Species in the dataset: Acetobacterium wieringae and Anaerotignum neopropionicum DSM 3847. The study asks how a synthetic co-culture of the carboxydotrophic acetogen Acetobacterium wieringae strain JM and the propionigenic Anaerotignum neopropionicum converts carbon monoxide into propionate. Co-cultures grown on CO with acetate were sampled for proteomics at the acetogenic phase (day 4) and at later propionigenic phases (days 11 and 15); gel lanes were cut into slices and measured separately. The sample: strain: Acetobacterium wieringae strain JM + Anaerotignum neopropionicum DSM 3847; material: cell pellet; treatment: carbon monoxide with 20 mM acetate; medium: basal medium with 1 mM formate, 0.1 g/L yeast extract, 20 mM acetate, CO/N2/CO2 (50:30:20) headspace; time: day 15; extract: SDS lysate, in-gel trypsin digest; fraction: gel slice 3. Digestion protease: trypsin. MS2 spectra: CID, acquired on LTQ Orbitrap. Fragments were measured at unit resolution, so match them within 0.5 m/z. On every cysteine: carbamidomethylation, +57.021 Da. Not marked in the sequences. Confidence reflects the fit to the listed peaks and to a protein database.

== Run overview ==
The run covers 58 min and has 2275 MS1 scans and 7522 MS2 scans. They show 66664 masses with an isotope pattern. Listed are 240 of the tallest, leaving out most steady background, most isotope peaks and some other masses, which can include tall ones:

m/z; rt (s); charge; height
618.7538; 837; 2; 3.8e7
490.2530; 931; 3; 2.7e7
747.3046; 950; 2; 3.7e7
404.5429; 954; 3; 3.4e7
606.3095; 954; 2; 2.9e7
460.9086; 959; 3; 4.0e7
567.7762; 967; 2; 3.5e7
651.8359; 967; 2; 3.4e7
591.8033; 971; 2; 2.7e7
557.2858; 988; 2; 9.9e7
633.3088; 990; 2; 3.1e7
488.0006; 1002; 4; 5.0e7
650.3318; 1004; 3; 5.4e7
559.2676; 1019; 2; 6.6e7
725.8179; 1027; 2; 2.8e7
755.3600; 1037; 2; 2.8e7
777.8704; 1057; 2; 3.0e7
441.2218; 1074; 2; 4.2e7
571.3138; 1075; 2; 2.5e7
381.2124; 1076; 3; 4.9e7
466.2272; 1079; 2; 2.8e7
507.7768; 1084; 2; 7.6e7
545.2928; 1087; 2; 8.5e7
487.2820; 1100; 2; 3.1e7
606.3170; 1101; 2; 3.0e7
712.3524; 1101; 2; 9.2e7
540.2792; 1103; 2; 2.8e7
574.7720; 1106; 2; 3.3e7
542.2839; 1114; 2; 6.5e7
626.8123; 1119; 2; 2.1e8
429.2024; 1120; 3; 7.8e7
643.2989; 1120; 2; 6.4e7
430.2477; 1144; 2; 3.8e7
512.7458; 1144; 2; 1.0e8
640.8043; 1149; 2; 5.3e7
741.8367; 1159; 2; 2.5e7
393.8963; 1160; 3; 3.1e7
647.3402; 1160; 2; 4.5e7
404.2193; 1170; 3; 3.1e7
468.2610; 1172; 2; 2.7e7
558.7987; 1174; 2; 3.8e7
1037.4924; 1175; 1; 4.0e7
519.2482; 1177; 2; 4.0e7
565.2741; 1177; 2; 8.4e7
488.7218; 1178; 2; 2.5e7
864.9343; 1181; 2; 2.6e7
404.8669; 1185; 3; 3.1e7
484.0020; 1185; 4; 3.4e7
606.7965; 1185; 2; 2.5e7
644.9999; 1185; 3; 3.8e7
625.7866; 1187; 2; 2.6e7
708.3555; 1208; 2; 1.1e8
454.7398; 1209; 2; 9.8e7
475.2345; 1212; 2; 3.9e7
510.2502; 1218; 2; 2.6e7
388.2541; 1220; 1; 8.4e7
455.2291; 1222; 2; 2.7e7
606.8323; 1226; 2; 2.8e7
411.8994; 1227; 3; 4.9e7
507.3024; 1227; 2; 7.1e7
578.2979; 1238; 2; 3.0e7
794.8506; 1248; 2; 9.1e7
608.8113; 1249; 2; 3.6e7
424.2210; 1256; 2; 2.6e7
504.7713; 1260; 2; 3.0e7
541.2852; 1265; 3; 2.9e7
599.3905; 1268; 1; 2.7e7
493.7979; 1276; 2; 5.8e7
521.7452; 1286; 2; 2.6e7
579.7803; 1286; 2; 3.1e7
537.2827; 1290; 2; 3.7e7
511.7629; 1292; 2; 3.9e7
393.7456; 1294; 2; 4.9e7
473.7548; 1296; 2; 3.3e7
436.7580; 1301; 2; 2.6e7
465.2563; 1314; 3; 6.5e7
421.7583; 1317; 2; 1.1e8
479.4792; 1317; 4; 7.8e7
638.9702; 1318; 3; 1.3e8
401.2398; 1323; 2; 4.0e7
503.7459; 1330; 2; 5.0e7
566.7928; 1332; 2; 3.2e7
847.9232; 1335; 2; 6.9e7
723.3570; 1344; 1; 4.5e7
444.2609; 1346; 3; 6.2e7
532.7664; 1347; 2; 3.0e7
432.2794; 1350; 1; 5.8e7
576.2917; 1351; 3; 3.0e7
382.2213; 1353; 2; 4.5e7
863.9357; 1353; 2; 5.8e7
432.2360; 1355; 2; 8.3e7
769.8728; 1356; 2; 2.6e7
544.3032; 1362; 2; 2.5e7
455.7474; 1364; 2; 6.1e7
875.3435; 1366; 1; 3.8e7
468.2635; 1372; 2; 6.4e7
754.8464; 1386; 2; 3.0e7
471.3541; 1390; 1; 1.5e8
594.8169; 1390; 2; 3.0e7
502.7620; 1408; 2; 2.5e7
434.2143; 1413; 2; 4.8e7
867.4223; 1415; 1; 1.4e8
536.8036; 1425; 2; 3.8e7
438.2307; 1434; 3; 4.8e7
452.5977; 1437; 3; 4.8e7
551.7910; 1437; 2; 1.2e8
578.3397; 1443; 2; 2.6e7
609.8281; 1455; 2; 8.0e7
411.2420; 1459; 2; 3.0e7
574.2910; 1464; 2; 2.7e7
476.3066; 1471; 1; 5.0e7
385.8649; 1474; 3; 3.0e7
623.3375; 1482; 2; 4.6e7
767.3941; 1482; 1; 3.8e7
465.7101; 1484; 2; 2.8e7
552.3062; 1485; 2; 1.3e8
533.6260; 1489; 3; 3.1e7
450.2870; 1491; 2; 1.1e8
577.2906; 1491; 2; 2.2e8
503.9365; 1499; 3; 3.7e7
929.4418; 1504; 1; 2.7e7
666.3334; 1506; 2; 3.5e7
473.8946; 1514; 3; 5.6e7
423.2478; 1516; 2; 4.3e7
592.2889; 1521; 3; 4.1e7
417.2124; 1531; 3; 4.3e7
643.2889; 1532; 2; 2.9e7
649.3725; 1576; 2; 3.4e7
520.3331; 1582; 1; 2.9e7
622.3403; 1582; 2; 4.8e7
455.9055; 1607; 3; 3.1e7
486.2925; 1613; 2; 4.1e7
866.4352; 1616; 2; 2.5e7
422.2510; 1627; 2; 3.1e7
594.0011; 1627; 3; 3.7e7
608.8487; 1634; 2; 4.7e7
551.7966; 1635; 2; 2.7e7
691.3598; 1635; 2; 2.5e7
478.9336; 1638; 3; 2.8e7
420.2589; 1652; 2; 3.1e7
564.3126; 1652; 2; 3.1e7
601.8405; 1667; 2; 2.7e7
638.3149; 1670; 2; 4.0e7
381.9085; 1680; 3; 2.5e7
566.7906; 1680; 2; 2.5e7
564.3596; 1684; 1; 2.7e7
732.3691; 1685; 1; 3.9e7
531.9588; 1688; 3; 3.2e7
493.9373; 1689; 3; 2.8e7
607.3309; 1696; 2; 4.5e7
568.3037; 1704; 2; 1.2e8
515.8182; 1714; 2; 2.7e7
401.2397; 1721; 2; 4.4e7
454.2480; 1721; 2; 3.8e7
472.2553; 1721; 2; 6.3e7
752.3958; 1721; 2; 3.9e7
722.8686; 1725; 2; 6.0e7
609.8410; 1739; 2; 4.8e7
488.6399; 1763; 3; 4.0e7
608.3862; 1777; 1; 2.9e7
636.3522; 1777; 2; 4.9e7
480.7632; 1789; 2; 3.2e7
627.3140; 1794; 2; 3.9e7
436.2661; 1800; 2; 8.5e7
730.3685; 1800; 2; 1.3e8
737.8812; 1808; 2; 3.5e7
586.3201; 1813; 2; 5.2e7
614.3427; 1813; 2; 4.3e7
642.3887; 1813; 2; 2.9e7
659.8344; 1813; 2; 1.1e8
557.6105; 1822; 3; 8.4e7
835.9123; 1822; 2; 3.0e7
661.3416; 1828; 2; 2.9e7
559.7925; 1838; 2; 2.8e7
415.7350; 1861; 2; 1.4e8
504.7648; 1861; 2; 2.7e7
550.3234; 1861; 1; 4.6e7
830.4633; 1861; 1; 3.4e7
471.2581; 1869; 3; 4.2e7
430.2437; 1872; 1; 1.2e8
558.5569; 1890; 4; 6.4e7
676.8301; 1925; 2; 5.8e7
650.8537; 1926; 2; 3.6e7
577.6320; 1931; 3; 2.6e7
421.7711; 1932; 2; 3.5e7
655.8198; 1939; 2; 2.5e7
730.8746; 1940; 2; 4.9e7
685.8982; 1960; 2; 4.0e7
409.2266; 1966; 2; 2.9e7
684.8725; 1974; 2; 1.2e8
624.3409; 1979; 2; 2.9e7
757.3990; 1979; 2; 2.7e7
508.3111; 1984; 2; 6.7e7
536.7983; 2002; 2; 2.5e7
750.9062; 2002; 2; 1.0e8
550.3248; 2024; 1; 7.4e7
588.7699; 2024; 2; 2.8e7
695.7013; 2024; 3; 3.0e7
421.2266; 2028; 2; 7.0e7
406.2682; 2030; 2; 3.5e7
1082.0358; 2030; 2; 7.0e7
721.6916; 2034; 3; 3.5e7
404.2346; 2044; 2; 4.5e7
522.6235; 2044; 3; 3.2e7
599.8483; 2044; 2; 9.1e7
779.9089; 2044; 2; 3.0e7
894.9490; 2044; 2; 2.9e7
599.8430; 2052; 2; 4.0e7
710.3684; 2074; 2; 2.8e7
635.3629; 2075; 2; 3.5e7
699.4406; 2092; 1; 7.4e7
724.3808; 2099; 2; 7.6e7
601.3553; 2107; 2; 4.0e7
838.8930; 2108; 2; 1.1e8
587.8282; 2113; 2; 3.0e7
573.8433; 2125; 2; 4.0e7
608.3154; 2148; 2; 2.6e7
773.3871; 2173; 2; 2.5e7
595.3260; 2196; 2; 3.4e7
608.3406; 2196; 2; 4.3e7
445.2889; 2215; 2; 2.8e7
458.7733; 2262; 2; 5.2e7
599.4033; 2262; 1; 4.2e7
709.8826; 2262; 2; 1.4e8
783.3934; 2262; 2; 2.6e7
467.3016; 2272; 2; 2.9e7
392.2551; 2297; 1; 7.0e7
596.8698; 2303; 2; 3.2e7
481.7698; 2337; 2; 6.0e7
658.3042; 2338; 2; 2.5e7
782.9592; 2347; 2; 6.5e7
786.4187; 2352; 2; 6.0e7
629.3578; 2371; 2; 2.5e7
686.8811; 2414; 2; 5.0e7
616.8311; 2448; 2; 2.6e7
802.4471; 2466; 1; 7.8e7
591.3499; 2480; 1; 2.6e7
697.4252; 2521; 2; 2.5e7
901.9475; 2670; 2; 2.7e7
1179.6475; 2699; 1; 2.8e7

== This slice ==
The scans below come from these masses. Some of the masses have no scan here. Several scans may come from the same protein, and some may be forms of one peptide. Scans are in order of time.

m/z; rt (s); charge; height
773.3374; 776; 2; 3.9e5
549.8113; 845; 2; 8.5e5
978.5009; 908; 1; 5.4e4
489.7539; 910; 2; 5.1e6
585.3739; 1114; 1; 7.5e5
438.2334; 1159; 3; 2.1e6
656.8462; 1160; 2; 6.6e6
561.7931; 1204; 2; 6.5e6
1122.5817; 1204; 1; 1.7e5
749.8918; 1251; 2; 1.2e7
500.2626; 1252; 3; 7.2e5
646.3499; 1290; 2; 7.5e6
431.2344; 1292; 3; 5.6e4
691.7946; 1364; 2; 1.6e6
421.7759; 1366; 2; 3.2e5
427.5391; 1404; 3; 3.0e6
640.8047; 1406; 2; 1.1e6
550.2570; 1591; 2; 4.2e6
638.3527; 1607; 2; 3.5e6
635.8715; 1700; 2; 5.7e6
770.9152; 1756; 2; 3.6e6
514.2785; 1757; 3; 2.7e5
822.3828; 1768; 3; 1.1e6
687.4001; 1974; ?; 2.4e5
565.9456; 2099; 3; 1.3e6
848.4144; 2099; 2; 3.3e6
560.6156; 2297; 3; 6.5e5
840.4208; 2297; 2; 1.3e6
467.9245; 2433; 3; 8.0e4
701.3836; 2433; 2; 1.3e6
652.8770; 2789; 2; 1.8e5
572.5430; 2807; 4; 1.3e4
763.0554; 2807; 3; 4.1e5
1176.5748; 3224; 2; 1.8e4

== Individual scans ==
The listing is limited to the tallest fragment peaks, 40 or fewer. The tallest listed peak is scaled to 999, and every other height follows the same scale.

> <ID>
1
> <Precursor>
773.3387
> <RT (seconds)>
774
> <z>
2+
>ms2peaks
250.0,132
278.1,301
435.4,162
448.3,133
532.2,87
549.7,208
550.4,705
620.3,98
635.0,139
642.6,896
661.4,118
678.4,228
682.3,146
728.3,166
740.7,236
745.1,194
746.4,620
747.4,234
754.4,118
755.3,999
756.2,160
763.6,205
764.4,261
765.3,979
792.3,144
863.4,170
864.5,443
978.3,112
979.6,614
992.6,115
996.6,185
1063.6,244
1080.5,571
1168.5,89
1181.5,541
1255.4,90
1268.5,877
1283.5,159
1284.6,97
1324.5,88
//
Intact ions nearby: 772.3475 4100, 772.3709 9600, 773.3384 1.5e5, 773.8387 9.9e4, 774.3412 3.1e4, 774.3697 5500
Matched peaks: 435.4: y5; 550.4: y6 +D; 678.4: y7 +Q; 765.3: y8 +S; 864.5: y9 +V; 979.6: y10 +D; 1080.5: y11 +T; 1181.5: y12 +T; 1268.5: y13 +S; 635.0: y13^2; 278.1: b2 +NY; 682.3: b6; 996.6: b9 +VSQ; 1168.5: b11 +DG; 1255.4: b12 +S; 661.4: y7-17; 1063.6: y11-17; 448.3: b4-18; 1324.5: b13-18
Assignment: NYSTTDVSQDGSSGK (confidence 0.99)
From: Ig domain-containing protein (FXB42_06645, A0A5D0WQN7, Acetobacterium wieringae)

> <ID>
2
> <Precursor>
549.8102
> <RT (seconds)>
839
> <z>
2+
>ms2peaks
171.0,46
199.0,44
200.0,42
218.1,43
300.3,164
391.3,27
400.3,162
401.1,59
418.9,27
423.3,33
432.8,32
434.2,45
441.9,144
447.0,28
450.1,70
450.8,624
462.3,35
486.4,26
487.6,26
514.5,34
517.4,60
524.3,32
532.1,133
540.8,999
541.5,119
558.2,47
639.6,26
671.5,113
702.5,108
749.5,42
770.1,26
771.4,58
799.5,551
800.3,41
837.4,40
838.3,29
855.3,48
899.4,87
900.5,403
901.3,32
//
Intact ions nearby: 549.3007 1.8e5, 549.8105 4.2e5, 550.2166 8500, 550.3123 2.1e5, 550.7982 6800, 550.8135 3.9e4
Matched peaks: 218.1: y2 +AK; 702.5: y7; 799.5: y8 +P; 900.5: y9 +T; 450.8: y9^2; 199.0: b2 +VV; 300.3: b3 +T; 441.9: y9-18^2; 400.3: y8^2 or y4-17; 540.8: precursor-18^2; 800.3: y8 isotope; 901.3: y9 isotope
Assignment: VVTPSTPAQAK (confidence 0.98)
From: Alpha-ketoacid dehydrogenase subunit beta (LNN31_02950, A0ABY6HFV5, Acetobacterium wieringae)

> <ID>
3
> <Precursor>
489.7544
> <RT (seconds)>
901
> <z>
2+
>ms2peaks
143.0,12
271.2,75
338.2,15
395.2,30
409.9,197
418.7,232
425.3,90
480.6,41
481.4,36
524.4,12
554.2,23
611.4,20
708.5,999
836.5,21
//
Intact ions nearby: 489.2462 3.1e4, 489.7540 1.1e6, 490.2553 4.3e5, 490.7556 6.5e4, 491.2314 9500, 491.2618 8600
Matched peaks: 338.2: y2 +YR; 425.3: y3 +S; 524.4: y4 +V; 611.4: y5 +S; 708.5: y6 +P; 836.5: y7 +Q; 418.7: y7^2; 271.2: b3 +AAQ; 409.9: y7-18^2
Assignment: AAQPSVSYR (confidence 0.99)
From: Ig domain-containing protein (FXB42_06645, A0A5D0WQN7, Acetobacterium wieringae)

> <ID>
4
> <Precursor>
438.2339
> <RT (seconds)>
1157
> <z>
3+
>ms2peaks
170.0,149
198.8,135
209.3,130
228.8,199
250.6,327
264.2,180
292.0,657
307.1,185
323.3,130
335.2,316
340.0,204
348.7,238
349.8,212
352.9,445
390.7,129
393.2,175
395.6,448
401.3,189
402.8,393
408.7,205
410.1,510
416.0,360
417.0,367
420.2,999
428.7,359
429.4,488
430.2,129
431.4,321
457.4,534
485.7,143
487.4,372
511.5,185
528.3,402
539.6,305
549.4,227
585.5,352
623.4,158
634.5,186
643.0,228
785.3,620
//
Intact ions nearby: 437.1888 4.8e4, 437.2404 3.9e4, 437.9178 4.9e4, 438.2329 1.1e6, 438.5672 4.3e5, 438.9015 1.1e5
Matched peaks: 457.4: y4; 528.3: y5 +A; 785.3: b7; 393.2: b7^2; 428.7: b8^2 +A; 485.7: b9^2 +N
Assignment: VVTQEDIANAPR (confidence 0.90)
From: Dihydroxyacetone kinase subunit DhaK (FXB42_14125, A0A5D0WIP3, Acetobacterium wieringae)

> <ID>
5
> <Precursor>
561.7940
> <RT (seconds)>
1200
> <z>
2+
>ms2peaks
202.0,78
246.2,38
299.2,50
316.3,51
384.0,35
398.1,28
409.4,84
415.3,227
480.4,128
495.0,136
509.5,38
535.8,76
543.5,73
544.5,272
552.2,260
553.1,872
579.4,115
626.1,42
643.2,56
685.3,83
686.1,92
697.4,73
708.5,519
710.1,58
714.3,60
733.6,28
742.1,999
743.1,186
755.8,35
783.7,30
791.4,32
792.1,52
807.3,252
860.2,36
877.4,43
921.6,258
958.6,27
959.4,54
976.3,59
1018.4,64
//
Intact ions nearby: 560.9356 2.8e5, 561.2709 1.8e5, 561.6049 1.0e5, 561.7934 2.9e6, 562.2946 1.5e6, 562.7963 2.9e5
Matched peaks: 246.2: y2 +VK; 409.4: y3 +Y; 480.4: y4 +A; 579.4: y5 +V; 708.5: y6 +E; 807.3: y7 +V; 921.6: y8 +N; 202.0: b2 +NS; 316.3: b3 +N; 415.3: b4 +V; 544.5: b5 +E; 643.2: b6 +V; 714.3: b7 +A; 877.4: b8 +Y; 976.3: b9 +V; 299.2: b3-17; 398.1: b4-17; 697.4: b7-17; 958.6: b9-18; 959.4: b9-17; 553.1: precursor-18^2
Assignment: NSNVEVAYVK (confidence 0.99)
From: Ethanolamine utilization microcompartment protein EutL (eutL, A0A1F2PE57, Acetobacterium wieringae)

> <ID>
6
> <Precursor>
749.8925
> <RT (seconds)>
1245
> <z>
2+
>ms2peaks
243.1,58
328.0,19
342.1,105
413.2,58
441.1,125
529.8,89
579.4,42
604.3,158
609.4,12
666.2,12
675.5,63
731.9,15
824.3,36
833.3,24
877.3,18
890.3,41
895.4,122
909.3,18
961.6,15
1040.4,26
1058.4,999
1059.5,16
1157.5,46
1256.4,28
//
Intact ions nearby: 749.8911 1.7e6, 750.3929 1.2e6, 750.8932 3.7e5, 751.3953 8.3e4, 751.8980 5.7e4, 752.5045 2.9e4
Matched peaks: 604.3: y6; 675.5: y7 +A; 833.3: y9 +SA; 890.3: y10 +G; 1058.4: y12 +PA; 529.8: y12^2; 1157.5: y13 +V; 579.4: y13^2; 1256.4: y14 +V; 243.1: b2 +IE; 342.1: b3 +V; 441.1: b4 +V; 824.3: b9; 895.4: b10 +A; 1040.4: y12-18; 877.3: b10-18; 413.2: a4; 1059.5: y12 isotope
Assignment: IEVVPAGSAAPGSTDK (confidence 0.99)
From: Ig domain-containing protein (FXB42_06645, A0A5D0WQN7, Acetobacterium wieringae)

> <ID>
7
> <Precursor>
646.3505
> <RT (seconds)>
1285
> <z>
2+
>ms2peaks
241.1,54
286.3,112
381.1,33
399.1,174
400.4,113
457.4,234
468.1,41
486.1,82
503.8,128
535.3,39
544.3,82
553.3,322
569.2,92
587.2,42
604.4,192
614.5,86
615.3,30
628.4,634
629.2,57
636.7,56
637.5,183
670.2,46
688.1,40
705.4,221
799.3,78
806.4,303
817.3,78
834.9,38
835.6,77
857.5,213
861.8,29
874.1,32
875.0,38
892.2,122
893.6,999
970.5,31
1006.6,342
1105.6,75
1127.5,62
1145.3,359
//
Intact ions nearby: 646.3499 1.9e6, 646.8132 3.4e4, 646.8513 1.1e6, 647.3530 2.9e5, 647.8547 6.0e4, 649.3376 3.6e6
Matched peaks: 400.4: y4; 457.4: y5 +G; 604.4: y6 +M[+15.9949]; 705.4: y7 +T; 806.4: y8 +T; 893.6: y9 +S; 1006.6: y10 +L; 503.8: y10^2; 1105.6: y11 +V; 553.3: y11^2; 286.3: b3 +SVV; 399.1: b4 +L; 486.1: b5 +S; 835.6: b8 +TTM[+15.9949]; 544.3: y11-18^2; 381.1: b4-18; 569.2: b6-18; 670.2: b7-18; 817.3: b8-18; 1127.5: b12-18; 637.5: precursor-18^2
Assignment: SVVLSTTM[+15.9949]GPGVK (confidence 0.99)
From: Large ribosomal subunit protein uL1 (rplA, A0A136WC82, Anaerotignum neopropionicum)

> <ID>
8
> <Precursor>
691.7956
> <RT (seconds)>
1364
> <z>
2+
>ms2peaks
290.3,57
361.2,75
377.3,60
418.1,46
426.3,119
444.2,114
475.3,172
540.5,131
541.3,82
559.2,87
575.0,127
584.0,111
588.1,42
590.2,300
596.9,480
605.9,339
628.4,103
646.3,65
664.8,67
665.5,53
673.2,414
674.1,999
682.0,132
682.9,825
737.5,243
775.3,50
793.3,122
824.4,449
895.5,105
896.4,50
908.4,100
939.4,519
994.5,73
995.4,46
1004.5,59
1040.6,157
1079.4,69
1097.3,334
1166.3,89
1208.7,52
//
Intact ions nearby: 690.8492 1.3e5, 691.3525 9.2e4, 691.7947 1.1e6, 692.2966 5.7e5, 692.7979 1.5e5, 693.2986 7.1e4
Matched peaks: 290.3: y2 +DR; 361.2: y3 +A; 475.3: y4 +N; 590.2: y5 +D; 737.5: y6 +F; 824.4: y7 +S; 939.4: y8 +D; 1040.6: y9 +T; 1097.3: y10 +G; 605.9: y11^2 +L; 444.2: b5; 559.2: b6 +D; 646.3: b7 +S; 793.3: b8 +F; 908.4: b9 +D; 1208.7: b12 +NAD; 1079.4: y10-18; 596.9: y11-18^2; 426.3: b5-18; 628.4: b7-18; 775.3: b8-18; 1004.5: b10-18; 994.5: a10; 682.9: precursor-18^2
Assignment: GDLGTDSFDNADR (confidence 0.99)
From: nucleoside-diphosphate kinase (ndkA, A0A1F2PI19, Acetobacterium wieringae)

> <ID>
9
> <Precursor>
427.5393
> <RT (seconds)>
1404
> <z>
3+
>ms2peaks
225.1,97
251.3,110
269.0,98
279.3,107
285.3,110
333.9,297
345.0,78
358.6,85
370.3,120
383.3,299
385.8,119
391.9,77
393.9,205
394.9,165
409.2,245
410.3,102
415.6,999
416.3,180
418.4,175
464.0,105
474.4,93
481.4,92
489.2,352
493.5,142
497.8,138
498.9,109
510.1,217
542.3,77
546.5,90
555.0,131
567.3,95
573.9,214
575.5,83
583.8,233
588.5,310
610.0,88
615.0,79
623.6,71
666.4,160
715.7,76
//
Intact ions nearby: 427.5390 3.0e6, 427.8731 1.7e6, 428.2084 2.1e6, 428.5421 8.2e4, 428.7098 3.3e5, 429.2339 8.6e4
Matched peaks: 285.3: y4^2; 666.4: y5 +P; 333.9: y5^2; 383.3: y6^2 +V; 497.8: y8^2 +QT; 555.0: y9^2 +N; 269.0: b3-18; 489.2: y8-17^2 or y8-18^2
Assignment: DGNQTVPHLHY (confidence 0.99)
From: HIT-like protein (ACWI_25090, A0A1F2PER1, Acetobacterium wieringae)

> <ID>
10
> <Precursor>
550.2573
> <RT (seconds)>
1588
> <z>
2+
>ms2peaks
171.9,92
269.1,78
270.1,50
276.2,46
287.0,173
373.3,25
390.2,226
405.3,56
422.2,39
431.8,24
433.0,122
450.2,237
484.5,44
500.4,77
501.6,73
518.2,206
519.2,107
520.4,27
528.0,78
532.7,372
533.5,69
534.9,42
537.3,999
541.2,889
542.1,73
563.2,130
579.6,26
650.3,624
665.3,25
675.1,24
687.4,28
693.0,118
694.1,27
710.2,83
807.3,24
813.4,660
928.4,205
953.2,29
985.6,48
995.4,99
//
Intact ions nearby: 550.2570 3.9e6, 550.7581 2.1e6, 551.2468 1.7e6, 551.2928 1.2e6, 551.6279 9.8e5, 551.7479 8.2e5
Matched peaks: 276.2: y2 +EK; 390.2: y3 +N; 537.3: y4 +F; 650.3: y5 +I; 813.4: y6 +Y; 928.4: y7 +D; 171.9: b2 +NG; 287.0: b3 +D; 450.2: b4 +Y; 563.2: b5 +I; 710.2: b6 +F; 373.3: y3-17; 433.0: b4-17; 807.3: b7-17; 422.2: a4; 541.2: precursor-18^2
Assignment: NGDYIFNEK (confidence 0.99)
From: Ig domain-containing protein (FXB42_06645, A0A5D0WQN7, Acetobacterium wieringae)

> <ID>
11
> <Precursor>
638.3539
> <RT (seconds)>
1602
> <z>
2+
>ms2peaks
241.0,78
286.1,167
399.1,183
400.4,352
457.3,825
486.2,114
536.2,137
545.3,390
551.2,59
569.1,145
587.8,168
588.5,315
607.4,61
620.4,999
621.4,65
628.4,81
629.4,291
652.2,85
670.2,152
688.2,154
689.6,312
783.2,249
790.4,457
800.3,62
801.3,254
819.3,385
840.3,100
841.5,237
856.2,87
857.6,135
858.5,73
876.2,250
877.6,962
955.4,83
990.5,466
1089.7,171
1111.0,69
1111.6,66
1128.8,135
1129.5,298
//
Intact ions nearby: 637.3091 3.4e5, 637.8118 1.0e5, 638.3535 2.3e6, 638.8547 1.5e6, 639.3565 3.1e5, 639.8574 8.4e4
Compared with scan 7, this peptide measures about 15.99 Da lighter. The peaks in common include scan 7's b3, b4, b5, y4 and y5. Shifted by that mass: scan 7's b8 to 819.3, y6 to 588.5, y7 to 689.6, y8 to 790.4, y9 to 877.6.
Matched peaks: 400.4: y4; 457.3: y5 +G; 588.5: y6 +M; 689.6: y7 +T; 790.4: y8 +T; 877.6: y9 +S; 990.5: y10 +L; 1089.7: y11 +V; 545.3: y11^2; 286.1: b3 +SVV; 399.1: b4 +L; 486.2: b5 +S; 688.2: b7 +TT; 819.3: b8 +M; 876.2: b9 +G; 1129.5: b12 +PGV; 536.2: y11-18^2; 670.2: b7-18; 801.3: b8-18; 955.4: b10-18; 1111.6: b12-18; 629.4: precursor-18^2
Assignment: SVVLSTTMGPGVK (confidence 0.99)
From: Large ribosomal subunit protein uL1 (rplA, A0A136WC82, Anaerotignum neopropionicum)

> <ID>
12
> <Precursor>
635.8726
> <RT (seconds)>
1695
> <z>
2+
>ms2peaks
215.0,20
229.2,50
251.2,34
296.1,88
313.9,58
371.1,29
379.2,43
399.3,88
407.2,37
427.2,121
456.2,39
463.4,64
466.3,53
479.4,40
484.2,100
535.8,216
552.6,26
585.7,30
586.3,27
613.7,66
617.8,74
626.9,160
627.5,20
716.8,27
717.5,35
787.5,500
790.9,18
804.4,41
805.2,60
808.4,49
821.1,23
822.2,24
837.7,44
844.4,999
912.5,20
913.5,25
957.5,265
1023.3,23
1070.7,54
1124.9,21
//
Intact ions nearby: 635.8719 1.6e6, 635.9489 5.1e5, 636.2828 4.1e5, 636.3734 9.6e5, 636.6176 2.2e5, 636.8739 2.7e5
Matched peaks: 787.5: y7; 844.4: y8 +G; 957.5: y9 +I; 479.4: y9^2; 1070.7: y10 +L; 535.8: y10^2; 586.3: y11^2 +T; 427.2: b4; 484.2: b5 +G; 808.4: b8 +PNI; 296.1: b3-18; 466.3: b5-18; 399.3: a4; 456.2: a5; 626.9: precursor-18^2
Assignment: VTLIGPNINTTK (confidence 0.99)
From: Ig domain-containing protein (FXB42_06645, A0A5D0WQN7, Acetobacterium wieringae)

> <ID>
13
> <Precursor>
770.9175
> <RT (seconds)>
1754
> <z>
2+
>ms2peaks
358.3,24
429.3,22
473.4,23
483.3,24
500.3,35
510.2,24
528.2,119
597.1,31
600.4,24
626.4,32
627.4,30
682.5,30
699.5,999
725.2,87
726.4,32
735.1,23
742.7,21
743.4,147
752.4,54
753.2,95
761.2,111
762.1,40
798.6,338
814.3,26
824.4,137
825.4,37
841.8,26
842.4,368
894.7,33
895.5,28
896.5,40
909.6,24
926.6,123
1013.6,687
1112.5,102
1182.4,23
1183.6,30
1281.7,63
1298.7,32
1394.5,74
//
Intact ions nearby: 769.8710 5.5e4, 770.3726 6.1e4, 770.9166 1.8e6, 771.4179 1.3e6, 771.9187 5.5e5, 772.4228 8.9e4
Matched peaks: 473.4: y4; 699.5: y6 +PE; 798.6: y7 +V; 926.6: y8 +Q; 1013.6: y9 +S; 1112.5: y10 +V; 1183.6: y11 +A; 1298.7: y12 +D; 358.3: b3 +LED; 429.3: b4 +A; 528.2: b5 +V; 743.4: b7 +SQ; 842.4: b8 +V; 682.5: y6-17; 909.6: y8-17; 510.2: b5-18; 824.4: b8-18; 500.3: a5
Assignment: LEDAVSQVPENVIK (confidence 0.99)
From: Creatininase family protein (crnA, A0A1F2PLG9, Acetobacterium wieringae)

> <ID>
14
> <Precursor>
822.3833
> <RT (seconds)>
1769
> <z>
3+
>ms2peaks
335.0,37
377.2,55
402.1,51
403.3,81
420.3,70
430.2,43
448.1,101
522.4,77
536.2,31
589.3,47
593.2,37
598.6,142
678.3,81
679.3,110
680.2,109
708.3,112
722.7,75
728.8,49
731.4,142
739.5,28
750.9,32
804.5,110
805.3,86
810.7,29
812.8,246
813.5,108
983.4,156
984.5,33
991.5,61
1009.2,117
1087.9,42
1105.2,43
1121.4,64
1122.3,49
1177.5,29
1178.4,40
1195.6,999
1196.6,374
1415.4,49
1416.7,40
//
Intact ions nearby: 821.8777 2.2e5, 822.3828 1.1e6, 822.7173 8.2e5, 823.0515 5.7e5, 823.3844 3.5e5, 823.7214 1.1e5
Matched peaks: 536.2: y6; 679.3: b11^2; 728.8: b12^2 +V; 1009.2: b18^2; 1087.9: b20^2 +GT; 1105.2: y21-18^2; 448.1: b4-18; 1177.5: b10-17
Assignment: THVQNEGWQNYVSDGTISGTSGK (confidence 0.60); alternatively none of these (confidence 0.40)
From: Ig domain-containing protein (FXB42_06645, A0A5D0WQN7, Acetobacterium wieringae), if the peptide is right

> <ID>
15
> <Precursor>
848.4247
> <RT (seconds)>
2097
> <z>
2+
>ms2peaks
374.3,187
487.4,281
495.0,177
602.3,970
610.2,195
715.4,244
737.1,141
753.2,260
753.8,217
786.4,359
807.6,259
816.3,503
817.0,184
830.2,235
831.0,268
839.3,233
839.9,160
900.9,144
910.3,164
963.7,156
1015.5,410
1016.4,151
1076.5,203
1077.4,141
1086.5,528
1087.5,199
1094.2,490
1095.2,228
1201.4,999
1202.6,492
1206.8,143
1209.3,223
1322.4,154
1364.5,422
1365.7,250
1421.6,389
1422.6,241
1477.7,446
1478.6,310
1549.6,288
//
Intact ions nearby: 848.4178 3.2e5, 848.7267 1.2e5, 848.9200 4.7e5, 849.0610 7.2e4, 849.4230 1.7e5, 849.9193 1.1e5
Matched peaks: 374.3: y3 +VQK; 487.4: y4 +L; 602.3: y5 +D; 715.4: y6 +I; 786.4: y7 +A; 1015.5: y9 +ND; 1086.5: y10 +A; 1201.4: y11 +D; 1364.5: y12 +Y; 1477.7: y13 +L; 495.0: b4; 610.2: b5 +D; 910.3: b8 +AND; 1094.2: b10 +AI; 1209.3: b11 +D; 1322.4: b12 +L; 1421.6: b13 +V; 1549.6: b14 +Q; 1076.5: b10-18; 839.3: precursor-18^2; 1016.4: y9 isotope; 1087.5: y10 isotope; 1095.2: b10 isotope; 1202.6: y11 isotope; 1422.6: b13 isotope; 1478.6: y13 isotope
Assignment: AM[+15.9949]LYDANDAIDLVQK (confidence 0.90)
From: Large ribosomal subunit protein uL1 (rplA, A0A136WC82, Anaerotignum neopropionicum)

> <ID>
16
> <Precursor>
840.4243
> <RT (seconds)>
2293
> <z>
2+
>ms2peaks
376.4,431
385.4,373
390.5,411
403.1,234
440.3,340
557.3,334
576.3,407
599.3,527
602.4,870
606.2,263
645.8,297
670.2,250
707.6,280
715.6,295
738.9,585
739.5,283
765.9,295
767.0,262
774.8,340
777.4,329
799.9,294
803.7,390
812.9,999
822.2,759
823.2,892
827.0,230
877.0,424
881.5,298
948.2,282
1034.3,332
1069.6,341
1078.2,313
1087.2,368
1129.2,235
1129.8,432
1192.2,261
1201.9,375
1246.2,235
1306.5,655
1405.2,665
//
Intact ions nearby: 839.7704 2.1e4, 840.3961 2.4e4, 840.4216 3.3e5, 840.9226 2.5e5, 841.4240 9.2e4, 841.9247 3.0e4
Relative to scan 15, this peptide measures about 16.00 Da lighter. Shared peaks include scan 15's y5 and y6. Shifted by that mass: that scan's b10 to 1078.2, b12 to 1306.5.
Matched peaks: 602.4: y5; 715.6: y6 +I; 739.5: y13^2; 1078.2: b10; 1306.5: b12 +DL; 948.2: b9-17
Assignment: AMLYDANDAIDLVQK (confidence 0.90)
From: Large ribosomal subunit protein uL1 (rplA, A0A136WC82, Anaerotignum neopropionicum)

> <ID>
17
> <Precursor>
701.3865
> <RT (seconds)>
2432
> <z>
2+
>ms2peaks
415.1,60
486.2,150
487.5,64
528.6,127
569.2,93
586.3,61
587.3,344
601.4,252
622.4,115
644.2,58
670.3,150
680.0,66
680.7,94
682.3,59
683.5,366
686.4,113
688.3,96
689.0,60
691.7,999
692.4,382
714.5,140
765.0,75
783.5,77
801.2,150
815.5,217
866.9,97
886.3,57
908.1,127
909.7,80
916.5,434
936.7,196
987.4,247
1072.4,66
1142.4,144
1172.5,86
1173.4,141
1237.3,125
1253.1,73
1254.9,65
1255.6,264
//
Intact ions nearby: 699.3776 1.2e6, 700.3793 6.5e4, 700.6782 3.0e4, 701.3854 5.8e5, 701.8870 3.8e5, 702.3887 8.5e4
Matched peaks: 601.4: y5; 714.5: y6 +L; 815.5: y7 +T; 916.5: y8 +T; 987.4: y9 +A; 415.1: b4; 486.2: b5 +A; 587.3: b6 +T; 688.3: b7 +T; 1142.4: b11; 1255.6: b12 +I; 569.2: b6-18; 670.3: b7-18; 783.5: b8-18
Assignment: ADDLATTLNQVIK (confidence 0.99)
From: Anti-sigma factor RsgI-like middle domain-containing protein (FXB42_07815, A0A5D0WNY6, Acetobacterium wieringae)

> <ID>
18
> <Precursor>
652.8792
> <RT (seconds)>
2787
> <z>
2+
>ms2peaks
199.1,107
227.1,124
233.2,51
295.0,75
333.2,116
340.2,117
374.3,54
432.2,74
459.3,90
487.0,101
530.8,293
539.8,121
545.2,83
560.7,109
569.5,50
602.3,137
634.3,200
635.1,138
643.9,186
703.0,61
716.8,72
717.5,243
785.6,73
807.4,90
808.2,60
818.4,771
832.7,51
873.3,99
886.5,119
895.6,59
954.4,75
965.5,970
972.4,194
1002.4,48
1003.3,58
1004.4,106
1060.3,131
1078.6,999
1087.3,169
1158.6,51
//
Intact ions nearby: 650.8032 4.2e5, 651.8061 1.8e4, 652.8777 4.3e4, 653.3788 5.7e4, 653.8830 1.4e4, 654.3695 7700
Matched peaks: 333.2: y3 +DAK; 432.2: y4 +V; 545.2: y5 +L; 602.3: y6 +G; 717.5: y7 +D; 818.4: y8 +T; 965.5: y9 +F; 1078.6: y10 +L; 539.8: y10^2; 227.1: b2 +LL; 340.2: b3 +L; 873.3: b8; 972.4: b9 +V; 1158.6: b11 +DA; 530.8: y10-18^2; 954.4: b9-18; 199.1: a2; 459.3: a4; 643.9: precursor-18^2
Assignment: LLLFTDGLVDAK (confidence 0.99)
From: Serine/threonine-protein phosphatase (LNN31_07610, A0ABY6HJ07, Acetobacterium wieringae)

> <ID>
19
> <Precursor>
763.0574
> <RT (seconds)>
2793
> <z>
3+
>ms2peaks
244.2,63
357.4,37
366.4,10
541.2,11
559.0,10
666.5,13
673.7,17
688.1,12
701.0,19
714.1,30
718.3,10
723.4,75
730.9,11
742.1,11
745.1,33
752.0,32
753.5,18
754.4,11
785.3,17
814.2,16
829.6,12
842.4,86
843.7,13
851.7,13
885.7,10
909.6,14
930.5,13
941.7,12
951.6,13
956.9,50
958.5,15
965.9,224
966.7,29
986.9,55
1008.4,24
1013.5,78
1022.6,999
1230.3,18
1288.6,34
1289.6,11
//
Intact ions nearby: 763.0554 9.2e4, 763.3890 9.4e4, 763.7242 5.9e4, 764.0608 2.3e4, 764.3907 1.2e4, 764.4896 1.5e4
Matched peaks: 244.2: y2 +PK; 357.4: y3 +I; 842.4: y8; 1013.5: b11; 723.4: b15^2; 752.0: b16^2 +G; 965.9: b20^2; 1022.6: b21^2 +I; 956.9: b20-18^2
Assignment: GDKAEEALAAGADFVGAEDLIPK (confidence 0.99)
From: Large ribosomal subunit protein uL1 (rplA, A0A136WC82, Anaerotignum neopropionicum)

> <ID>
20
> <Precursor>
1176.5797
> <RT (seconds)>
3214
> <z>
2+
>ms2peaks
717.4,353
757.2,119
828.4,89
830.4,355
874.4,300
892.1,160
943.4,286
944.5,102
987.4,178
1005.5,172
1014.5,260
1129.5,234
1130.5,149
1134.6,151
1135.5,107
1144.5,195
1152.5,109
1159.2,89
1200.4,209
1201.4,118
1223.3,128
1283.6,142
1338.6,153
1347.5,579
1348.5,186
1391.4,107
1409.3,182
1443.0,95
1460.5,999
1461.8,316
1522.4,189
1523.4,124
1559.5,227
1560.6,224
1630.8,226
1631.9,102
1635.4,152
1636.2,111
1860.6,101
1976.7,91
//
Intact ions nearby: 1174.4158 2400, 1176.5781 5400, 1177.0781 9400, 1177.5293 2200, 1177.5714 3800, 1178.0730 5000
Matched peaks: 717.4: y6; 830.4: y7 +L; 943.4: y8 +L; 1014.5: y9 +A; 1129.5: y10 +D; 1200.4: y11 +A; 1347.5: y12 +M[+15.9949]; 1460.5: y13 +I; 1559.5: y14 +V; 1630.8: y15 +A; 1860.6: y17 +ET; 892.1: b9; 1005.5: b10 +I; 1152.5: b11 +M[+15.9949]; 1223.3: b12 +A; 1338.6: b13 +D; 1409.3: b14 +A; 1522.4: b15 +L; 1635.4: b16 +L; 874.4: b9-18; 987.4: b10-18; 1391.4: b14-18; 944.5: y8 isotope; 1130.5: y10 isotope; 1201.4: y11 isotope; 1348.5: y12 isotope; 1523.4: b15 isotope; 1560.6: y14 isotope; 1631.9: y15 isotope; 1636.2: b16 isotope
Assignment: M[+15.9949]ASADETAVIM[+15.9949]ADALLNDLDLK (confidence 0.90)
From: Dihydroxyacetone kinase subunit DhaK (FXB42_14125, A0A5D0WIP3, Acetobacterium wieringae)

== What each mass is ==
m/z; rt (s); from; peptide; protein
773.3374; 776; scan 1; NYSTTDVSQDGSSGK; Ig domain-containing protein (A0A5D0WQN7)
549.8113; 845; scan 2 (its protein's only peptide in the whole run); VVTPSTPAQAK; Alpha-ketoacid dehydrogenase subunit beta (A0ABY6HFV5) (rests on one peptide)
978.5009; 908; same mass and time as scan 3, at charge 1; AAQPSVSYR; Ig domain-containing protein (A0A5D0WQN7)
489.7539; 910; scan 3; AAQPSVSYR; Ig domain-containing protein (A0A5D0WQN7)
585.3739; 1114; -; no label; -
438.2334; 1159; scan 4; VVTQEDIANAPR; Dihydroxyacetone kinase subunit DhaK (A0A5D0WIP3)
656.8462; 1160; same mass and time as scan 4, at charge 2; VVTQEDIANAPR; Dihydroxyacetone kinase subunit DhaK (A0A5D0WIP3)
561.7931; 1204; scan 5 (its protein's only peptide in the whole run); NSNVEVAYVK; eutL (rests on one peptide)
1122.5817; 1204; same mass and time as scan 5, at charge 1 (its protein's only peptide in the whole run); NSNVEVAYVK; eutL (rests on one peptide)
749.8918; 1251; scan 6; IEVVPAGSAAPGSTDK; Ig domain-containing protein (A0A5D0WQN7)
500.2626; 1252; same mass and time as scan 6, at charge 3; IEVVPAGSAAPGSTDK; Ig domain-containing protein (A0A5D0WQN7)
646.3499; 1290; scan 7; SVVLSTTM[+15.9949]GPGVK; rplA
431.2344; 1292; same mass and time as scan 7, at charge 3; SVVLSTTM[+15.9949]GPGVK; rplA
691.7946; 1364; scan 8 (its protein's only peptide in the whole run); GDLGTDSFDNADR; ndkA (rests on one peptide)
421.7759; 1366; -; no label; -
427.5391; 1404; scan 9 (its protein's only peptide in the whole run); DGNQTVPHLHY; HIT-like protein (A0A1F2PER1) (rests on one peptide)
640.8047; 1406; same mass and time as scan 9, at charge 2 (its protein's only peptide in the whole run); DGNQTVPHLHY; HIT-like protein (A0A1F2PER1) (rests on one peptide)
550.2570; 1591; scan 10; NGDYIFNEK; Ig domain-containing protein (A0A5D0WQN7)
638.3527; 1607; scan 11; SVVLSTTMGPGVK; rplA
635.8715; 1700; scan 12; VTLIGPNINTTK; Ig domain-containing protein (A0A5D0WQN7)
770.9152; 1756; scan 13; LEDAVSQVPENVIK; crnA
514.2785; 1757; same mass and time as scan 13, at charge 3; LEDAVSQVPENVIK; crnA
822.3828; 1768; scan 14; THVQNEGWQNYVSDGTISGTSGK (uncertain); Ig domain-containing protein (A0A5D0WQN7), if the peptide is right
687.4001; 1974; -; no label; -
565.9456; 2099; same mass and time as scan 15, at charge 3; AM[+15.9949]LYDANDAIDLVQK; rplA
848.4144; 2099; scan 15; AM[+15.9949]LYDANDAIDLVQK; rplA
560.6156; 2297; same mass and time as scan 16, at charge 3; AMLYDANDAIDLVQK; rplA
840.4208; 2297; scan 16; AMLYDANDAIDLVQK; rplA
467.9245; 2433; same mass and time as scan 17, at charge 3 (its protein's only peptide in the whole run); ADDLATTLNQVIK; Anti-sigma factor RsgI-like middle domain-containing protein (A0A5D0WNY6) (rests on one peptide)
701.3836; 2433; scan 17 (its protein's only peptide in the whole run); ADDLATTLNQVIK; Anti-sigma factor RsgI-like middle domain-containing protein (A0A5D0WNY6) (rests on one peptide)
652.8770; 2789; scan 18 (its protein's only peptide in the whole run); LLLFTDGLVDAK; Serine/threonine-protein phosphatase (A0ABY6HJ07) (rests on one peptide)
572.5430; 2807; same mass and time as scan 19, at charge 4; GDKAEEALAAGADFVGAEDLIPK; rplA
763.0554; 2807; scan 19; GDKAEEALAAGADFVGAEDLIPK; rplA
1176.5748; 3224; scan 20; M[+15.9949]ASADETAVIM[+15.9949]ADALLNDLDLK; Dihydroxyacetone kinase subunit DhaK (A0A5D0WIP3)

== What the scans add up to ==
- Scans 1, 3, 6, 10 and 12: 5 peptides of Ig domain-containing protein (FXB42_06645, A0A5D0WQN7, Acetobacterium wieringae). These scans cover residues 29-37, 167-182, 188-196 and 237-263 of its 293 residues. Scan 14 may belong here too.
- Scans 4 and 20: 2 peptides of Dihydroxyacetone kinase subunit DhaK (FXB42_14125, A0A5D0WIP3, Acetobacterium wieringae). These scans cover residues 132-143 and 230-251 of its 332 residues.
- Scans 7, 11, 15, 16 and 19: 3 peptides of Large ribosomal subunit protein uL1 (rplA, A0A136WC82, Anaerotignum neopropionicum). These scans cover residues 17-31, 80-102 and 211-223 of its 231 residues.